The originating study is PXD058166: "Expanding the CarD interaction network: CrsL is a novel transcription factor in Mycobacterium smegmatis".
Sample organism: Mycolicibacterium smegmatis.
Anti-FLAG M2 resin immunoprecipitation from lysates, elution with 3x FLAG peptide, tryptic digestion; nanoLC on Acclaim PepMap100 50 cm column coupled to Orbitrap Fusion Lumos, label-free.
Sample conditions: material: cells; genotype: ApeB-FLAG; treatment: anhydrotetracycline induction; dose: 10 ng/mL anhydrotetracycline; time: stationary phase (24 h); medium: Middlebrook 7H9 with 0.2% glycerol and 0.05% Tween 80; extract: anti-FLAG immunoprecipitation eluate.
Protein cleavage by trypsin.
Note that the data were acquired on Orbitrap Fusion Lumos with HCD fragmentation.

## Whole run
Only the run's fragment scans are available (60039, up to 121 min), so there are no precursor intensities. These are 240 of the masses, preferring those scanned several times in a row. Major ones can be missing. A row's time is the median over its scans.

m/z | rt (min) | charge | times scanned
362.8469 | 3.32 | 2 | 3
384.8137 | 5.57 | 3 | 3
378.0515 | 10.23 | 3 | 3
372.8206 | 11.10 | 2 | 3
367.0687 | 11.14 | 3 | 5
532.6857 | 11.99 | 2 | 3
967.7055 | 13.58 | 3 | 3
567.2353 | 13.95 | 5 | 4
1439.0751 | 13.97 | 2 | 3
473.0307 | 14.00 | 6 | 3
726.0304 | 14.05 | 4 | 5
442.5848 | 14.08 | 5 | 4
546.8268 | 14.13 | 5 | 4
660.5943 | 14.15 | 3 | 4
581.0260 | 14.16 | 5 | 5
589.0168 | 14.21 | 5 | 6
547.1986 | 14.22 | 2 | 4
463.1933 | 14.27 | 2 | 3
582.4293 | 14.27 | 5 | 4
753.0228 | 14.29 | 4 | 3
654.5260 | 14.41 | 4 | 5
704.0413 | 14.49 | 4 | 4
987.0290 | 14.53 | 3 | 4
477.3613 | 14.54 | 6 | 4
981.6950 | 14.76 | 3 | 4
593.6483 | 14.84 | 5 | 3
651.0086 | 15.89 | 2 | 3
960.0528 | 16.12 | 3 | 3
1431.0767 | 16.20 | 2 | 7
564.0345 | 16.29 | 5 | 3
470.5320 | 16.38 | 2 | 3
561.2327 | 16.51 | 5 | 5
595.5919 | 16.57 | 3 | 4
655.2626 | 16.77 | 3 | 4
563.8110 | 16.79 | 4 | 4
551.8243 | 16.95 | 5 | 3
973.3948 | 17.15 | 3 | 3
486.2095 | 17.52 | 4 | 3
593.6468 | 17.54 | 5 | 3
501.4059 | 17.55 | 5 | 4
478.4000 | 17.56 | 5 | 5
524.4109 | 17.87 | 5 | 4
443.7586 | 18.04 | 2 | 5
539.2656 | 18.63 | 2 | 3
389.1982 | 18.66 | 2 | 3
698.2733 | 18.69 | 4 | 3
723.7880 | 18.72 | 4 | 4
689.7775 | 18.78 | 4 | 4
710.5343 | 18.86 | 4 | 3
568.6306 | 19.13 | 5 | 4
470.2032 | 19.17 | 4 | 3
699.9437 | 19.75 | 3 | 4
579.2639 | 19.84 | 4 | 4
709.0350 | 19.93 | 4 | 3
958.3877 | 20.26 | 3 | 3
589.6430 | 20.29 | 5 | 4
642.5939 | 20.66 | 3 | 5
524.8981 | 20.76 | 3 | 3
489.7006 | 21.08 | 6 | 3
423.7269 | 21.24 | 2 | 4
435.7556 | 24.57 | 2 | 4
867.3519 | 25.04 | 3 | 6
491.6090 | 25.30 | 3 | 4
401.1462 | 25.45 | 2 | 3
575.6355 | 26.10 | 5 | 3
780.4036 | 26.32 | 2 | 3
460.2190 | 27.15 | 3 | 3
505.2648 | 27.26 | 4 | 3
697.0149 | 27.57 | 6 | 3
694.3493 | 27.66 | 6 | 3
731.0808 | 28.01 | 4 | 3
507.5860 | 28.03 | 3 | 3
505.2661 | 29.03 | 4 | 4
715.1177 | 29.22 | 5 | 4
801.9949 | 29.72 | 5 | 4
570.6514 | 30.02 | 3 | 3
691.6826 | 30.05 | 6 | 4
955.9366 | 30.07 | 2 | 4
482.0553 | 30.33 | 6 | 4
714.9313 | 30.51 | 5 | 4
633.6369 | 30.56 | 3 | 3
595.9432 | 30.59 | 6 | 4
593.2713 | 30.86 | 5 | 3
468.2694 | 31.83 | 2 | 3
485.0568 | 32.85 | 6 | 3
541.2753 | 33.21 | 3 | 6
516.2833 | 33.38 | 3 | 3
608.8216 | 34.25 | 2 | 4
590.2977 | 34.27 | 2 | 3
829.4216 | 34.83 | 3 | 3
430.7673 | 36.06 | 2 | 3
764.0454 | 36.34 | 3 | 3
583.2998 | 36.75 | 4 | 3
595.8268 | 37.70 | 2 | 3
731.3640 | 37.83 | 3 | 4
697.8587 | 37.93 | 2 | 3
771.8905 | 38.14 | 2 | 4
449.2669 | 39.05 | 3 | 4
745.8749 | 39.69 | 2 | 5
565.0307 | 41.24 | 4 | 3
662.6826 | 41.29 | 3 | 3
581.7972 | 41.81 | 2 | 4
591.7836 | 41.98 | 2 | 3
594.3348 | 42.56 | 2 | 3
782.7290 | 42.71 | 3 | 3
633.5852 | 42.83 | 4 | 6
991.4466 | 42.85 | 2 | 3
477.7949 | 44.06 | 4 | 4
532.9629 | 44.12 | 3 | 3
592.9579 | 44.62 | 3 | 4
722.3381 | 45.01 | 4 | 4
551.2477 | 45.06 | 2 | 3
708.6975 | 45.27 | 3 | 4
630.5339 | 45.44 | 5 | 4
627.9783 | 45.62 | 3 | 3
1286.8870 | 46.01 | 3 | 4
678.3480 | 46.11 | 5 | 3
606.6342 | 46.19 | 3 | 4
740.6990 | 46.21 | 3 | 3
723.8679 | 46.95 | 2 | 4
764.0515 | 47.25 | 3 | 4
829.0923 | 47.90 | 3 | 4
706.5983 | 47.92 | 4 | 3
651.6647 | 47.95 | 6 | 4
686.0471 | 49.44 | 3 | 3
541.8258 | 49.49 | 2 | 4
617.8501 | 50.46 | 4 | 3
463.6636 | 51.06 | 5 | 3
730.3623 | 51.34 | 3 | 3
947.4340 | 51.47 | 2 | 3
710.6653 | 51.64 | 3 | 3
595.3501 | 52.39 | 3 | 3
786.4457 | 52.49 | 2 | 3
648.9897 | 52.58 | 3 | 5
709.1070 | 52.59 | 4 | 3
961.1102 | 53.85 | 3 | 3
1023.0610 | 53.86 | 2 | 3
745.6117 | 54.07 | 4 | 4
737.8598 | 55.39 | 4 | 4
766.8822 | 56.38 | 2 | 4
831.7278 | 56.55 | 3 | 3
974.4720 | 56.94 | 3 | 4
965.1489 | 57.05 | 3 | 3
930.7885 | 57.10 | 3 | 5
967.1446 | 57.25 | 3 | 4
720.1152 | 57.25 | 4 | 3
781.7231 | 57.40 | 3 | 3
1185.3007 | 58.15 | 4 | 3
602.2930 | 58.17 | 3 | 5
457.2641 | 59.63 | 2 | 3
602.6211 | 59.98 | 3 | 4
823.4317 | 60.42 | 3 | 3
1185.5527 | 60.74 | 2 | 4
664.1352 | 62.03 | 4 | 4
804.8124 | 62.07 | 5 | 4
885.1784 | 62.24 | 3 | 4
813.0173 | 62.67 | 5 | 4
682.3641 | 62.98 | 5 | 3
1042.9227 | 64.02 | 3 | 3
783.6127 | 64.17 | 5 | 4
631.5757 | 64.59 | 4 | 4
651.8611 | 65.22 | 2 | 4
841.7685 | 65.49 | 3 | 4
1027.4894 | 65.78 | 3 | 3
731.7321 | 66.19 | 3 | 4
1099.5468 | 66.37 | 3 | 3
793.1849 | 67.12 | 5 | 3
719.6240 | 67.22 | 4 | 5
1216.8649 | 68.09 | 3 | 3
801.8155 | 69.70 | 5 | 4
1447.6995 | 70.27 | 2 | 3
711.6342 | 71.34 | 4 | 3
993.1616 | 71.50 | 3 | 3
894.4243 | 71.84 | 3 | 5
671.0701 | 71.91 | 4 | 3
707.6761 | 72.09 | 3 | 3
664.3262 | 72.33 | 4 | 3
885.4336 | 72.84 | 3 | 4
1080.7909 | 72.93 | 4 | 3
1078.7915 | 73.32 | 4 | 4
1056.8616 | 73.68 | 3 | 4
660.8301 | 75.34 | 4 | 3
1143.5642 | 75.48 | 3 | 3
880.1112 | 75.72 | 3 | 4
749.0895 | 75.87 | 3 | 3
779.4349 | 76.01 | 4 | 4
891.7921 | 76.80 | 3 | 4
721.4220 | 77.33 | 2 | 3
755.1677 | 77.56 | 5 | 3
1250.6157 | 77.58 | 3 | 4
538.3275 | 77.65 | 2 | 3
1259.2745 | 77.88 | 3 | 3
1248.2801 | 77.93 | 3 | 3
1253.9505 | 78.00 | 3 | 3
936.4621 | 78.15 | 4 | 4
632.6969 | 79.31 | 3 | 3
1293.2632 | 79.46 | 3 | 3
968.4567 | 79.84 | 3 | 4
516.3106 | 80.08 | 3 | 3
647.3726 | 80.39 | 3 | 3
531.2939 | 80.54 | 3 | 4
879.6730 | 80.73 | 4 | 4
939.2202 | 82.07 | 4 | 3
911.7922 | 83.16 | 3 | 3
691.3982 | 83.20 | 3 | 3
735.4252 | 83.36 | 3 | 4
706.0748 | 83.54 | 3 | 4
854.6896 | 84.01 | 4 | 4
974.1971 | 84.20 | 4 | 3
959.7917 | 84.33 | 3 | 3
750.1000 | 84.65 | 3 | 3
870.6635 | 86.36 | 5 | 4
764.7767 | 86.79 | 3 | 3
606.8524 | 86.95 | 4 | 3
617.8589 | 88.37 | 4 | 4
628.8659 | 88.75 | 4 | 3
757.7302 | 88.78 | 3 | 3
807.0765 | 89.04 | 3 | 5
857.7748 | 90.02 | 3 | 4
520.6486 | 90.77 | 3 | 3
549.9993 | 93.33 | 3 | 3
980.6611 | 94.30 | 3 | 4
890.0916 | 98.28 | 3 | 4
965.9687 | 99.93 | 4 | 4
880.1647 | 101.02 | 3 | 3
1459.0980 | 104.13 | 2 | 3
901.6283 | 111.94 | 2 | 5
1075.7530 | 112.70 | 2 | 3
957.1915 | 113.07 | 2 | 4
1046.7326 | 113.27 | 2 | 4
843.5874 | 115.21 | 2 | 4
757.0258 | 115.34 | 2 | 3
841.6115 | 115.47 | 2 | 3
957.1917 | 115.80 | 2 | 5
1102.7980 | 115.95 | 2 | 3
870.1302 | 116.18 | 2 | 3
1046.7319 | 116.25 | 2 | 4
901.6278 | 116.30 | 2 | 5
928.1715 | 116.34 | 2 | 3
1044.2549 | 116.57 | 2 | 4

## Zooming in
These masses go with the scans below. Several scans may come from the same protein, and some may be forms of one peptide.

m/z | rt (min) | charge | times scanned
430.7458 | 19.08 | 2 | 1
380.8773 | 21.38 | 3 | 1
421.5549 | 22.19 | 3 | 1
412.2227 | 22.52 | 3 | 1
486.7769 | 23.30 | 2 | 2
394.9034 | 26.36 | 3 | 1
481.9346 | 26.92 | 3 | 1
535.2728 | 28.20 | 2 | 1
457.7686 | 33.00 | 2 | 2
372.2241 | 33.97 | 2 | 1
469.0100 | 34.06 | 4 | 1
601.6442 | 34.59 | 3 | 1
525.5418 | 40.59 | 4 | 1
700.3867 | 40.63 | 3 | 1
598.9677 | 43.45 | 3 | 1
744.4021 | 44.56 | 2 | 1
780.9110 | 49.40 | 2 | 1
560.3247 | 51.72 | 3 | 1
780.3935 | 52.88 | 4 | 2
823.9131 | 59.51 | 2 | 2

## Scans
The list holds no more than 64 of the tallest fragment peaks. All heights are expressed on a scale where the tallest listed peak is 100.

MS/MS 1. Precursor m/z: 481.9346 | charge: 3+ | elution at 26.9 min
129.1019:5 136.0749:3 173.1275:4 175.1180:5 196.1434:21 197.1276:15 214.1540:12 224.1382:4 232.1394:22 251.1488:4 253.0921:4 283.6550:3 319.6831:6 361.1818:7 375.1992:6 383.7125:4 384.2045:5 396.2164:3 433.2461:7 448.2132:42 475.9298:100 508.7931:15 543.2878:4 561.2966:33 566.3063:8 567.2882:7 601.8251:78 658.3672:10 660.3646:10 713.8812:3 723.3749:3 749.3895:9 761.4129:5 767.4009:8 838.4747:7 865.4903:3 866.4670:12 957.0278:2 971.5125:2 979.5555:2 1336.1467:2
Top hit: QIADRVTVLSEGR (99%)
Ion assignments:
  175.1180 y1
  214.1540 a2
  224.1382 b2-18
  232.1394 y2
  283.6550 b5-18(2+)
  361.1818 y3
  383.7125 b7-18(2+)
  384.2045 b7-17(2+)
  433.2461 b8-18(2+)
  448.2132 y4
  475.9298 precursor-18(3+)
  508.7931 y9(2+)
  543.2878 y5-18
  561.2966 y5
  566.3063 y10(2+)
  567.2882 b5-17
  601.8251 y11(2+)
  658.3672 y12(2+)
  660.3646 y6
  761.4129 y7
  767.4009 b7-17
  865.4903 b8-18
  866.4670 b8-17
  979.5555 b9-17

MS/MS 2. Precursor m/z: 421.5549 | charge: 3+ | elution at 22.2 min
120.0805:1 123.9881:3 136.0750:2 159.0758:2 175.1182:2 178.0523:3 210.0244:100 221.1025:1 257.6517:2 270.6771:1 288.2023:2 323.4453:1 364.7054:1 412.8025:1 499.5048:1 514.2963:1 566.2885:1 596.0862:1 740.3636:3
Top hit: TGAHPDLGPELR (90%)
Ion assignments:
  159.0758 b2
  175.1182 y1
  257.6517 y4(2+)
  288.2023 y2
  514.2963 y4

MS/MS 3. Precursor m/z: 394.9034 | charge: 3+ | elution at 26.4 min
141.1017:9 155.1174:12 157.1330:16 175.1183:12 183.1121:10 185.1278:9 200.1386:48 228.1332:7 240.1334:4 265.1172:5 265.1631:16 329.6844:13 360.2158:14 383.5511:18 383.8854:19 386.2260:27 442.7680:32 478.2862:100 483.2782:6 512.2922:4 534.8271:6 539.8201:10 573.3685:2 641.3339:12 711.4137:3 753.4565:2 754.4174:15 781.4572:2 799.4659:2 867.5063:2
Top hit: NIALLERPTR (99%)
Ion assignments:
  157.1330 int IA-28
  175.1183 y1
  185.1278 int IA
  200.1386 a2
  228.1332 b2
  265.1631 y4(2+)
  329.6844 y5(2+)
  386.2260 y6(2+)
  442.7680 y7(2+)
  478.2862 y8(2+)
  512.2922 y4-17
  534.8271 y9(2+)
  641.3339 y5-17
  754.4174 y6-17
  867.5063 y7-17

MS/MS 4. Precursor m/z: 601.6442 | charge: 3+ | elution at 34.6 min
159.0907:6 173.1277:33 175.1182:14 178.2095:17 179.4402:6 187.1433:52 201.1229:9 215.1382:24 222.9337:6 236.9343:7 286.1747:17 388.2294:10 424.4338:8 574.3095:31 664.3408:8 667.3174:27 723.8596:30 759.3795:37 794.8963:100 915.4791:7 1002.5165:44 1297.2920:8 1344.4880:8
Top hit: TLAAITESAAVDEAERR (90%)
Ion assignments:
  175.1182 y1
  187.1433 a2
  215.1382 b2
  286.1747 b3
  667.3174 y12(2+)
  723.8596 y13(2+)
  759.3795 y14(2+)
  794.8963 y15(2+)

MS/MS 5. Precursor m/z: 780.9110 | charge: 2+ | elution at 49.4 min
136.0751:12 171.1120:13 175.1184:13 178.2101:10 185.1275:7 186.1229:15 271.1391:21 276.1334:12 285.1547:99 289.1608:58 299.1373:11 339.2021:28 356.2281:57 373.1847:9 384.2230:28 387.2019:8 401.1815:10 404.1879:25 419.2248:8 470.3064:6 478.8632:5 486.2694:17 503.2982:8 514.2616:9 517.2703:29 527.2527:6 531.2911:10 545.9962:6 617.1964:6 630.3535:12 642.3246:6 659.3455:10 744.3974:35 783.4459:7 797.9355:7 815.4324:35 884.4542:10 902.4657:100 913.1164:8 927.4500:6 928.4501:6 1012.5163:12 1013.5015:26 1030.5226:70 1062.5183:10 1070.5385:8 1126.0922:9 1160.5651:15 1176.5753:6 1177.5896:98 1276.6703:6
Top hit: LGNVFQSANLLDNR (99%)
Ion assignments:
  171.1120 b2
  175.1184 y1
  271.1391 int GNV
  276.1334 int FQ
  285.1547 b3
  289.1608 y2
  356.2281 a4
  384.2230 b4
  404.1879 y3
  503.2982 a5
  514.2616 b5-17
  517.2703 y4
  531.2911 b5
  630.3535 y5
  642.3246 b6-17
  659.3455 b6
  744.3974 y6
  815.4324 y7
  884.4542 y8-18
  902.4657 y8
  1012.5163 y9-18
  1013.5015 y9-17
  1030.5226 y9
  1160.5651 y10-17
  1177.5896 y10
  1276.6703 y11

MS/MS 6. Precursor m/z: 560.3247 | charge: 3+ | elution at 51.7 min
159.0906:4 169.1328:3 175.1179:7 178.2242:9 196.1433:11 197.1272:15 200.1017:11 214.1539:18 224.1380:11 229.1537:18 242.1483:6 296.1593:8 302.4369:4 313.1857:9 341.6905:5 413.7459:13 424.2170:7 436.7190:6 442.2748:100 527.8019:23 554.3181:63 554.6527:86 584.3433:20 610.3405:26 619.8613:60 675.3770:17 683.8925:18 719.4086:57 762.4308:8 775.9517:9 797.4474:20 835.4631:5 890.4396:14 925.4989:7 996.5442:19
Top hit: QLAQAILDRLDPAVR (99%)
Ion assignments:
  175.1179 y1
  200.1017 int AQ
  214.1539 a2
  224.1380 b2-18
  242.1483 b2
  296.1593 b3-17
  313.1857 b3
  413.7459 y7(2+)
  424.2170 b4-17
  442.2748 y4
  527.8019 y9(2+)
  554.3181 precursor-18(3+)
  554.6527 precursor-18(3+) isotope
  584.3433 y10(2+)
  610.3405 b11-18(2+)
  619.8613 y11(2+)
  675.3770 y12-17(2+)
  683.8925 y12(2+)
  719.4086 y13(2+)
  775.9517 y14(2+)
  835.4631 b8-18

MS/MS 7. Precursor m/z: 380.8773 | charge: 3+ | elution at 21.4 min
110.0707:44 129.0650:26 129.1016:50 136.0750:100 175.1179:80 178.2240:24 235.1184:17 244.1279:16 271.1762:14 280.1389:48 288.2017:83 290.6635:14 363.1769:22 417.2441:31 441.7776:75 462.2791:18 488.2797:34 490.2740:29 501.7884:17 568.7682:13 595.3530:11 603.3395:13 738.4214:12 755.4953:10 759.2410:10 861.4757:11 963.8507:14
Top hit: AAHPLYAEIR (99%)
Ion assignments:
  110.0707 imm H
  136.0750 imm Y
  175.1179 y1
  235.1184 int HP
  271.1762 y2-17
  280.1389 b3
  288.2017 y2
  417.2441 y3
  462.2791 a5
  488.2797 y4
  490.2740 b5
  861.4757 y7

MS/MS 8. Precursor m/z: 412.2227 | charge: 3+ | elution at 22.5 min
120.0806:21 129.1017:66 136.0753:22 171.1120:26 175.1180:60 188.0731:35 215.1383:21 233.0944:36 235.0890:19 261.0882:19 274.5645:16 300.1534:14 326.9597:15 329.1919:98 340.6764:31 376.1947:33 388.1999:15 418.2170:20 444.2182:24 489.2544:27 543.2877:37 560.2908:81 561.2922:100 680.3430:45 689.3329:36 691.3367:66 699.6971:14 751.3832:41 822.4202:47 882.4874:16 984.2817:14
Top hit: LGELAAHVDGPR (99%)
Ion assignments:
  171.1120 b2
  175.1180 y1
  300.1534 b3
  329.1919 y3
  340.6764 y6(2+)
  376.1947 y7(2+)
  444.2182 y4
  543.2877 y5
  561.2922 y11(2+)
  680.3430 y6
  751.3832 y7
  822.4202 y8
Apparently also in the isolation window: MEAAWGR/2 at m/z 410.69, with b2 261.0882, y3 418.2170, y4 489.2544, y5 560.2908, y6 689.3329

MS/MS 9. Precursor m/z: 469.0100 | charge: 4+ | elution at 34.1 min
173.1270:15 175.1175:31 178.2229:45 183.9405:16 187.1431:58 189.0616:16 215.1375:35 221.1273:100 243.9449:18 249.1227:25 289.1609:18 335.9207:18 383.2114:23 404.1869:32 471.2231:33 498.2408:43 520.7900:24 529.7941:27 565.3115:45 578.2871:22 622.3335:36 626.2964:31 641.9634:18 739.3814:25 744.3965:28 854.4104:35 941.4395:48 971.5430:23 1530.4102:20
Against scan 5, this peptide measures about 312.20 Da heavier. Shared peaks include that scan's y1, y2, y3 and y6. Shifted by that mass: that scan's b6 to 971.5430 (b8 here).
Top hit: RRLGNVFQSANLLDNR (90%)
Ion assignments:
  175.1175 y1
  289.1609 y2
  404.1869 y3
  520.7900 b9-18(2+)
  529.7941 b9(2+)
  565.3115 b10(2+)
  622.3335 b11(2+)
  744.3965 y6
  971.5430 b8

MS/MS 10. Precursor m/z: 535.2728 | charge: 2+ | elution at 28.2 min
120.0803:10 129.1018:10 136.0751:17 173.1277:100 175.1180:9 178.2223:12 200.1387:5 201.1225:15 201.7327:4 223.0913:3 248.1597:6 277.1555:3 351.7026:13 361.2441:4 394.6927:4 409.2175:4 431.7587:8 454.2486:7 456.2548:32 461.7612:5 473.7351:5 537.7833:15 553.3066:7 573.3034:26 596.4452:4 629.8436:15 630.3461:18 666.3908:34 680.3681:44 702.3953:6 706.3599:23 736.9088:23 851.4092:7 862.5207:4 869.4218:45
Top hit: SIYTEDLTK (95%)
Ion assignments:
  129.1018 y1-18
  136.0751 imm Y
  173.1277 a2
  201.1225 b2
  248.1597 y2
  361.2441 y3
  706.3599 y6
  851.4092 y7-18
  869.4218 y7

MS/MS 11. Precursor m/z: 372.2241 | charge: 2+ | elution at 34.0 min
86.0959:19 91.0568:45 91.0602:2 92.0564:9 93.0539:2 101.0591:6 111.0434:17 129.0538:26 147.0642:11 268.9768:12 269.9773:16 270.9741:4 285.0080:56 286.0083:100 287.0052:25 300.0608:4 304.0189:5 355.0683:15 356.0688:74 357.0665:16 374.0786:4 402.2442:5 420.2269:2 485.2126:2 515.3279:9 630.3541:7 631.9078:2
Top hit: IDLGLGR (85%); or IDLGIGR (5%)
Ion assignments, assuming the first:
  86.0959 imm L/I
  402.2442 y4
  515.3279 y5
  630.3541 y6

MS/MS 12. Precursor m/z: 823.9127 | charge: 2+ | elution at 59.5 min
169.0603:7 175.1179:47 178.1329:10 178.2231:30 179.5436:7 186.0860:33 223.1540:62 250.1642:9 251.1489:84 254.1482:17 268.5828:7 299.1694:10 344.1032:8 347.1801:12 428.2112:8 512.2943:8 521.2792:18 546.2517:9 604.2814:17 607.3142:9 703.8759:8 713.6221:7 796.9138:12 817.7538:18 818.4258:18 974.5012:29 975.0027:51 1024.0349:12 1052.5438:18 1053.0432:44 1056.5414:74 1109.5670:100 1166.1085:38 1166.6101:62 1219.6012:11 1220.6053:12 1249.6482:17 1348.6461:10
Top hit: ANIEYPLEIAGWDR (90%)
Ion assignments:
  169.0603 b2-17
  175.1179 y1
  186.0860 b2
  299.1694 b3
  428.2112 b4
  604.2814 y5
  1056.5414 y9
  1219.6012 y10
  1220.6053 y10 isotope
  1348.6461 y11

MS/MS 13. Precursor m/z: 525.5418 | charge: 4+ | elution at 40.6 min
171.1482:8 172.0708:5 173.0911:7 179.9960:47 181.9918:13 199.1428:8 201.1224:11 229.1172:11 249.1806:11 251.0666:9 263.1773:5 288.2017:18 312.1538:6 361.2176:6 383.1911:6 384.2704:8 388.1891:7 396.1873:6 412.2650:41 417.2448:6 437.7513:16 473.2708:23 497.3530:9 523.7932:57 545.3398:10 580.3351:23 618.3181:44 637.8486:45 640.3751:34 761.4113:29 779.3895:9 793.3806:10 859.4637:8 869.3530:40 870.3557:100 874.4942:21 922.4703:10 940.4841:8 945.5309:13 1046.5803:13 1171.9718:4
Top hit: GRVVLDGQDLTALSEKELR (99%)
Ion assignments:
  171.1482 int VV-28
  173.0911 int TA
  199.1428 int VV
  201.1224 int LS
  229.1172 int LD
  263.1773 b5(2+)
  288.2017 y2
  384.2704 a4
  412.2650 b4
  417.2448 y3
  437.7513 y7(2+)
  473.2708 y8(2+)
  523.7932 y9(2+)
  545.3398 y4
  580.3351 y10(2+)
  637.8486 y11(2+)
  640.3751 b6
  761.4113 y6
  779.3895 y14-17(2+)
  874.4942 y7
  922.4703 b9-18
  940.4841 b9
  945.5309 y8
  1046.5803 y9

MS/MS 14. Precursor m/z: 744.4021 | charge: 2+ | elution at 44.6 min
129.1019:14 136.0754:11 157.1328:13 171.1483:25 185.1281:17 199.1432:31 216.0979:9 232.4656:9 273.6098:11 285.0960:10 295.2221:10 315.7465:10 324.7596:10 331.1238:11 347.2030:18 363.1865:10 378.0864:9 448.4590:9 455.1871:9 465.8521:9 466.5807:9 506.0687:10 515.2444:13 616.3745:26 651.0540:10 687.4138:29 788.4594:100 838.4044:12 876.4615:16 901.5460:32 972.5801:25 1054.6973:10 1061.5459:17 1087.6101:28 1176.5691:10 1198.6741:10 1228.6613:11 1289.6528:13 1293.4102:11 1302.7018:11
Top hit: VVLDGQDLTALSEK (90%)
Ion assignments:
  129.1019 y1-18
  171.1483 a2
  199.1432 b2
  363.1865 y3
  876.4615 y8
  1061.5459 y10
  1176.5691 y11
  1289.6528 y12

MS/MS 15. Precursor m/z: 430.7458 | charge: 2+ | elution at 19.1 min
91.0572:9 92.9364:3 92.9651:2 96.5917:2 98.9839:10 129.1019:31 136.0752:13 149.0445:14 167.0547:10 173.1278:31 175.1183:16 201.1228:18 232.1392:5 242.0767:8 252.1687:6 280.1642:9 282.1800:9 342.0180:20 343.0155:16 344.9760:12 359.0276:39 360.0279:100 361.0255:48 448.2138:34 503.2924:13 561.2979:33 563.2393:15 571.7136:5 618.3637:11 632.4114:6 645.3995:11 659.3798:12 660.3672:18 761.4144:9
Against scan 1, the neutral mass is about 583.30 Da lighter. Shared peaks include scan 1's y1, y2, y4, y5, y6 and y7.
Top hit: VTVLSEGR (99%)
Ion assignments:
  173.1278 a2
  175.1183 y1
  201.1228 b2
  232.1392 y2
  282.1800 b3-18
  448.2138 y4
  561.2979 y5
  660.3672 y6
  761.4144 y7

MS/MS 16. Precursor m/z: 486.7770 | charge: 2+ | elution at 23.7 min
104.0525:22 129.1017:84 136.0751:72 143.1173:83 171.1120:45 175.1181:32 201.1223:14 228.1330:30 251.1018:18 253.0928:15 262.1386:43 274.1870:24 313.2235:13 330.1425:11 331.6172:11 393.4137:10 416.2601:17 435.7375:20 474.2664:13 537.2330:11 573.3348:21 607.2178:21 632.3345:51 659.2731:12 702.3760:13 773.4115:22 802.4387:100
Top hit: AVGLSEAAVR (99%)
Ion assignments:
  143.1173 a2
  171.1120 b2
  175.1181 y1
  201.1223 int LS
  228.1330 b3
  274.1870 y2
  416.2601 y4
  632.3345 y6
  802.4387 y8

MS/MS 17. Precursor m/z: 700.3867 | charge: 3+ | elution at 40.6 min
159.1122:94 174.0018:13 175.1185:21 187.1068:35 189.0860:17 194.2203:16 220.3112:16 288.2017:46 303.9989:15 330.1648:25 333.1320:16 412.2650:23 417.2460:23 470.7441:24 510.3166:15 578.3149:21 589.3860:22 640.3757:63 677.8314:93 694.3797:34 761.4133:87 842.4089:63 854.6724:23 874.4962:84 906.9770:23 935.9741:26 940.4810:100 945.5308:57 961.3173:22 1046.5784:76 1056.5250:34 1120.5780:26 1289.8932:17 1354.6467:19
The same neutral mass as scan 13, in a different charge state and at about the same time. Shared peaks include that scan's b6, b9, y2, y3, y6, y7, y8 and y9.
Top hit: GRVVLDGQDLTALSEKELR (99%)
Ion assignments:
  175.1185 y1
  288.2017 y2
  330.1648 int DLT
  412.2650 b4
  417.2460 y3
  470.7441 b9(2+)
  640.3757 b6
  694.3797 precursor-18(3+)
  761.4133 y6
  874.4962 y7
  940.4810 b9
  945.5308 y8
  1046.5784 y9

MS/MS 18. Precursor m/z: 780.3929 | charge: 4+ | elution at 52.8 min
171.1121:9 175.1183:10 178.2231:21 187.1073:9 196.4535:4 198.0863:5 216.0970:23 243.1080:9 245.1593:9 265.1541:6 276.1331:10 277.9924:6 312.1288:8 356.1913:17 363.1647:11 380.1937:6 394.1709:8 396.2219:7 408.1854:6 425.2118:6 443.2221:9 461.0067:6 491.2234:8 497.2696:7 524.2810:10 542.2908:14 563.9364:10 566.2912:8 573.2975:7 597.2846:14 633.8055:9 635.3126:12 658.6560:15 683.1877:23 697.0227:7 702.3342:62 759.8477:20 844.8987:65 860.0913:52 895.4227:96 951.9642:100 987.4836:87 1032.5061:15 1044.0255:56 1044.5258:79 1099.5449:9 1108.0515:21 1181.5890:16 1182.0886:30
Top hit: LGGQSVSQFQLALTGIDHSAADRAEEYVR (99%)
Ion assignments:
  171.1121 b2
  175.1183 y1
  187.1073 int SV
  198.0863 int QS-18
  216.0970 int QS
  243.1080 int GGQ
  276.1331 int QF
  356.1913 b4
  363.1647 int SQF
  425.2118 b5-18
  443.2221 b5
  491.2234 int SQFQ
  524.2810 b6-18
  542.2908 b6
  566.2912 y4
  597.2846 y16(3+)
  633.8055 y11(2+)
  658.6560 y18(3+)
  702.3342 y12(2+)
  759.8477 y13(2+)
  844.8987 y15(2+)
  895.4227 y16(2+)
  951.9642 y17(2+)
  987.4836 y18(2+)
  1032.5061 b10
  1044.0255 y19(2+)
  1044.5258 y19(2+) isotope
  1099.5449 y20-17(2+)
  1108.0515 y20(2+)
  1181.5890 y21(2+)
  1182.0886 y21(2+) isotope

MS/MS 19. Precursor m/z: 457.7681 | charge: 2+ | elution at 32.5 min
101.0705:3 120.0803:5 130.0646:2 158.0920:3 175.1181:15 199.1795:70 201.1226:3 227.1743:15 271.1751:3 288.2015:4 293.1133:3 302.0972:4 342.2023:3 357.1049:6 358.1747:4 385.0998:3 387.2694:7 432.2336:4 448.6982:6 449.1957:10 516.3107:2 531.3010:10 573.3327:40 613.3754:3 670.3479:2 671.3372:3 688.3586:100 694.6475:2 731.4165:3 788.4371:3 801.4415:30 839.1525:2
Top hit: ILDGEVLR (99%)
Ion assignments:
  158.0920 y1-17
  175.1181 y1
  199.1795 a2
  227.1743 b2
  271.1751 y2-17
  288.2015 y2
  302.0972 int DGE
  342.2023 b3
  387.2694 y3
  516.3107 y4
  573.3327 y5
  670.3479 y6-18
  671.3372 y6-17
  688.3586 y6
  801.4415 y7

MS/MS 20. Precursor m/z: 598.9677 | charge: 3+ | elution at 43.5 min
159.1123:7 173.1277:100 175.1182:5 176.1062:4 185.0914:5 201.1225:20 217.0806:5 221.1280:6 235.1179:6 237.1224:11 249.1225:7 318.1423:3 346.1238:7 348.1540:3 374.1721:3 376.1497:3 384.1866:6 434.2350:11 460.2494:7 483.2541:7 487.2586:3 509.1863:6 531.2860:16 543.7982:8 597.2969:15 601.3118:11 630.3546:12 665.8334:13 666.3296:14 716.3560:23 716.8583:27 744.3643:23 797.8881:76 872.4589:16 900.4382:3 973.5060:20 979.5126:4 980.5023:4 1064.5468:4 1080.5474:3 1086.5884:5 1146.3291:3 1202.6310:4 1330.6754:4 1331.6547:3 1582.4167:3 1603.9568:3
Against scan 10, this peptide measures about 725.35 Da heavier. Shared peaks include scan 10's b2. Moved by the same mass: that scan's y2 to 973.5060 (y8 here), y3 to 1086.5884 (y9 here).
Top hit: SIYTEDLTKFYGTTR (99%)
Ion assignments:
  173.1277 a2
  175.1182 y1
  201.1225 b2
  346.1238 int TED
  434.2350 y4
  487.2586 y8(2+)
  509.1863 int YTED
  543.7982 y9(2+)
  597.2969 y5
  601.3118 y10(2+)
  665.8334 y11(2+)
  666.3296 y11(2+) isotope
  716.3560 y12(2+)
  716.8583 y12(2+) isotope
  744.3643 y6
  797.8881 y13(2+)
  872.4589 y7
  973.5060 y8
  1086.5884 y9

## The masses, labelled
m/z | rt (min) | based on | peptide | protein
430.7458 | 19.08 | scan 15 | VTVLSEGR | ABC transporter ATP-binding protein (A0QWT4)
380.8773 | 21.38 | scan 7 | AAHPLYAEIR | Regulatory protein, LuxR (I7G163)
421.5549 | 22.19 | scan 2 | TGAHPDLGPELR | Uncharacterized protein (A0R038)
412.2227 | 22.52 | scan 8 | LGELAAHVDGPR | Regulatory protein, LuxR (I7G163)
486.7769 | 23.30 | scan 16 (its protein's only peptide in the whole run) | AVGLSEAAVR | AsnC-family transcriptional regulator (I7G4I6) (rests on one peptide)
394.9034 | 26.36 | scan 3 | NIALLERPTR | ABC transporter ATP-binding protein (A0QWT4)
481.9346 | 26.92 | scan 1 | QIADRVTVLSEGR | ABC transporter ATP-binding protein (A0QWT4)
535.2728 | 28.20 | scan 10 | SIYTEDLTK | ABC transporter ATP-binding protein (A0QWT4)
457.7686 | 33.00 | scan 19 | ILDGEVLR | ABC transporter ATP-binding protein (A0QWT4)
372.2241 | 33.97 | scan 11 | IDLGLGR | -
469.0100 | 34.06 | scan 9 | RRLGNVFQSANLLDNR | ABC transporter ATP-binding protein (A0QWT4)
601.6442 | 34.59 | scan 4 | TLAAITESAAVDEAERR | Regulatory protein, LuxR (I7G163)
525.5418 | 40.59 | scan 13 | GRVVLDGQDLTALSEKELR | ABC transporter ATP-binding protein (A0QWT4)
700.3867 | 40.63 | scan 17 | GRVVLDGQDLTALSEKELR | ABC transporter ATP-binding protein (A0QWT4)
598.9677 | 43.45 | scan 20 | SIYTEDLTKFYGTTR | ABC transporter ATP-binding protein (A0QWT4)
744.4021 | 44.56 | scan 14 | VVLDGQDLTALSEK | ABC transporter ATP-binding protein (A0QWT4)
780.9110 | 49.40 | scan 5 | LGNVFQSANLLDNR | ABC transporter ATP-binding protein (A0QWT4)
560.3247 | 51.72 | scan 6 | QLAQAILDRLDPAVR | Uncharacterized protein (A0R038)
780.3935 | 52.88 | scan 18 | LGGQSVSQFQLALTGIDHSAADRAEEYVR | ABC transporter ATP-binding protein (A0QWT4)
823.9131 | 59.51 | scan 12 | ANIEYPLEIAGWDR | ABC transporter ATP-binding protein (A0QWT4)

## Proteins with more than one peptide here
- Scans 1, 3, 5, 9, 10, 12, 13, 14, 15, 17, 18, 19 and 20: 12 peptides of ABC transporter ATP-binding protein (MSMEG_3056, A0QWT4). These scans cover residues 3-17, 48-76, 80-95, 99-112, 204-216 and 277-313 of its 331 residues.
- Scans 2 and 6: 2 peptides of Uncharacterized protein (MSMEG_4249, A0R038). These scans cover residues 2-28 of its 135 residues.
- Scans 4, 7 and 8: 3 peptides of Regulatory protein, LuxR (MSMEI_2963, I7G163). These scans cover residues 131-147, 163-172 and 580-591 of its 738 residues.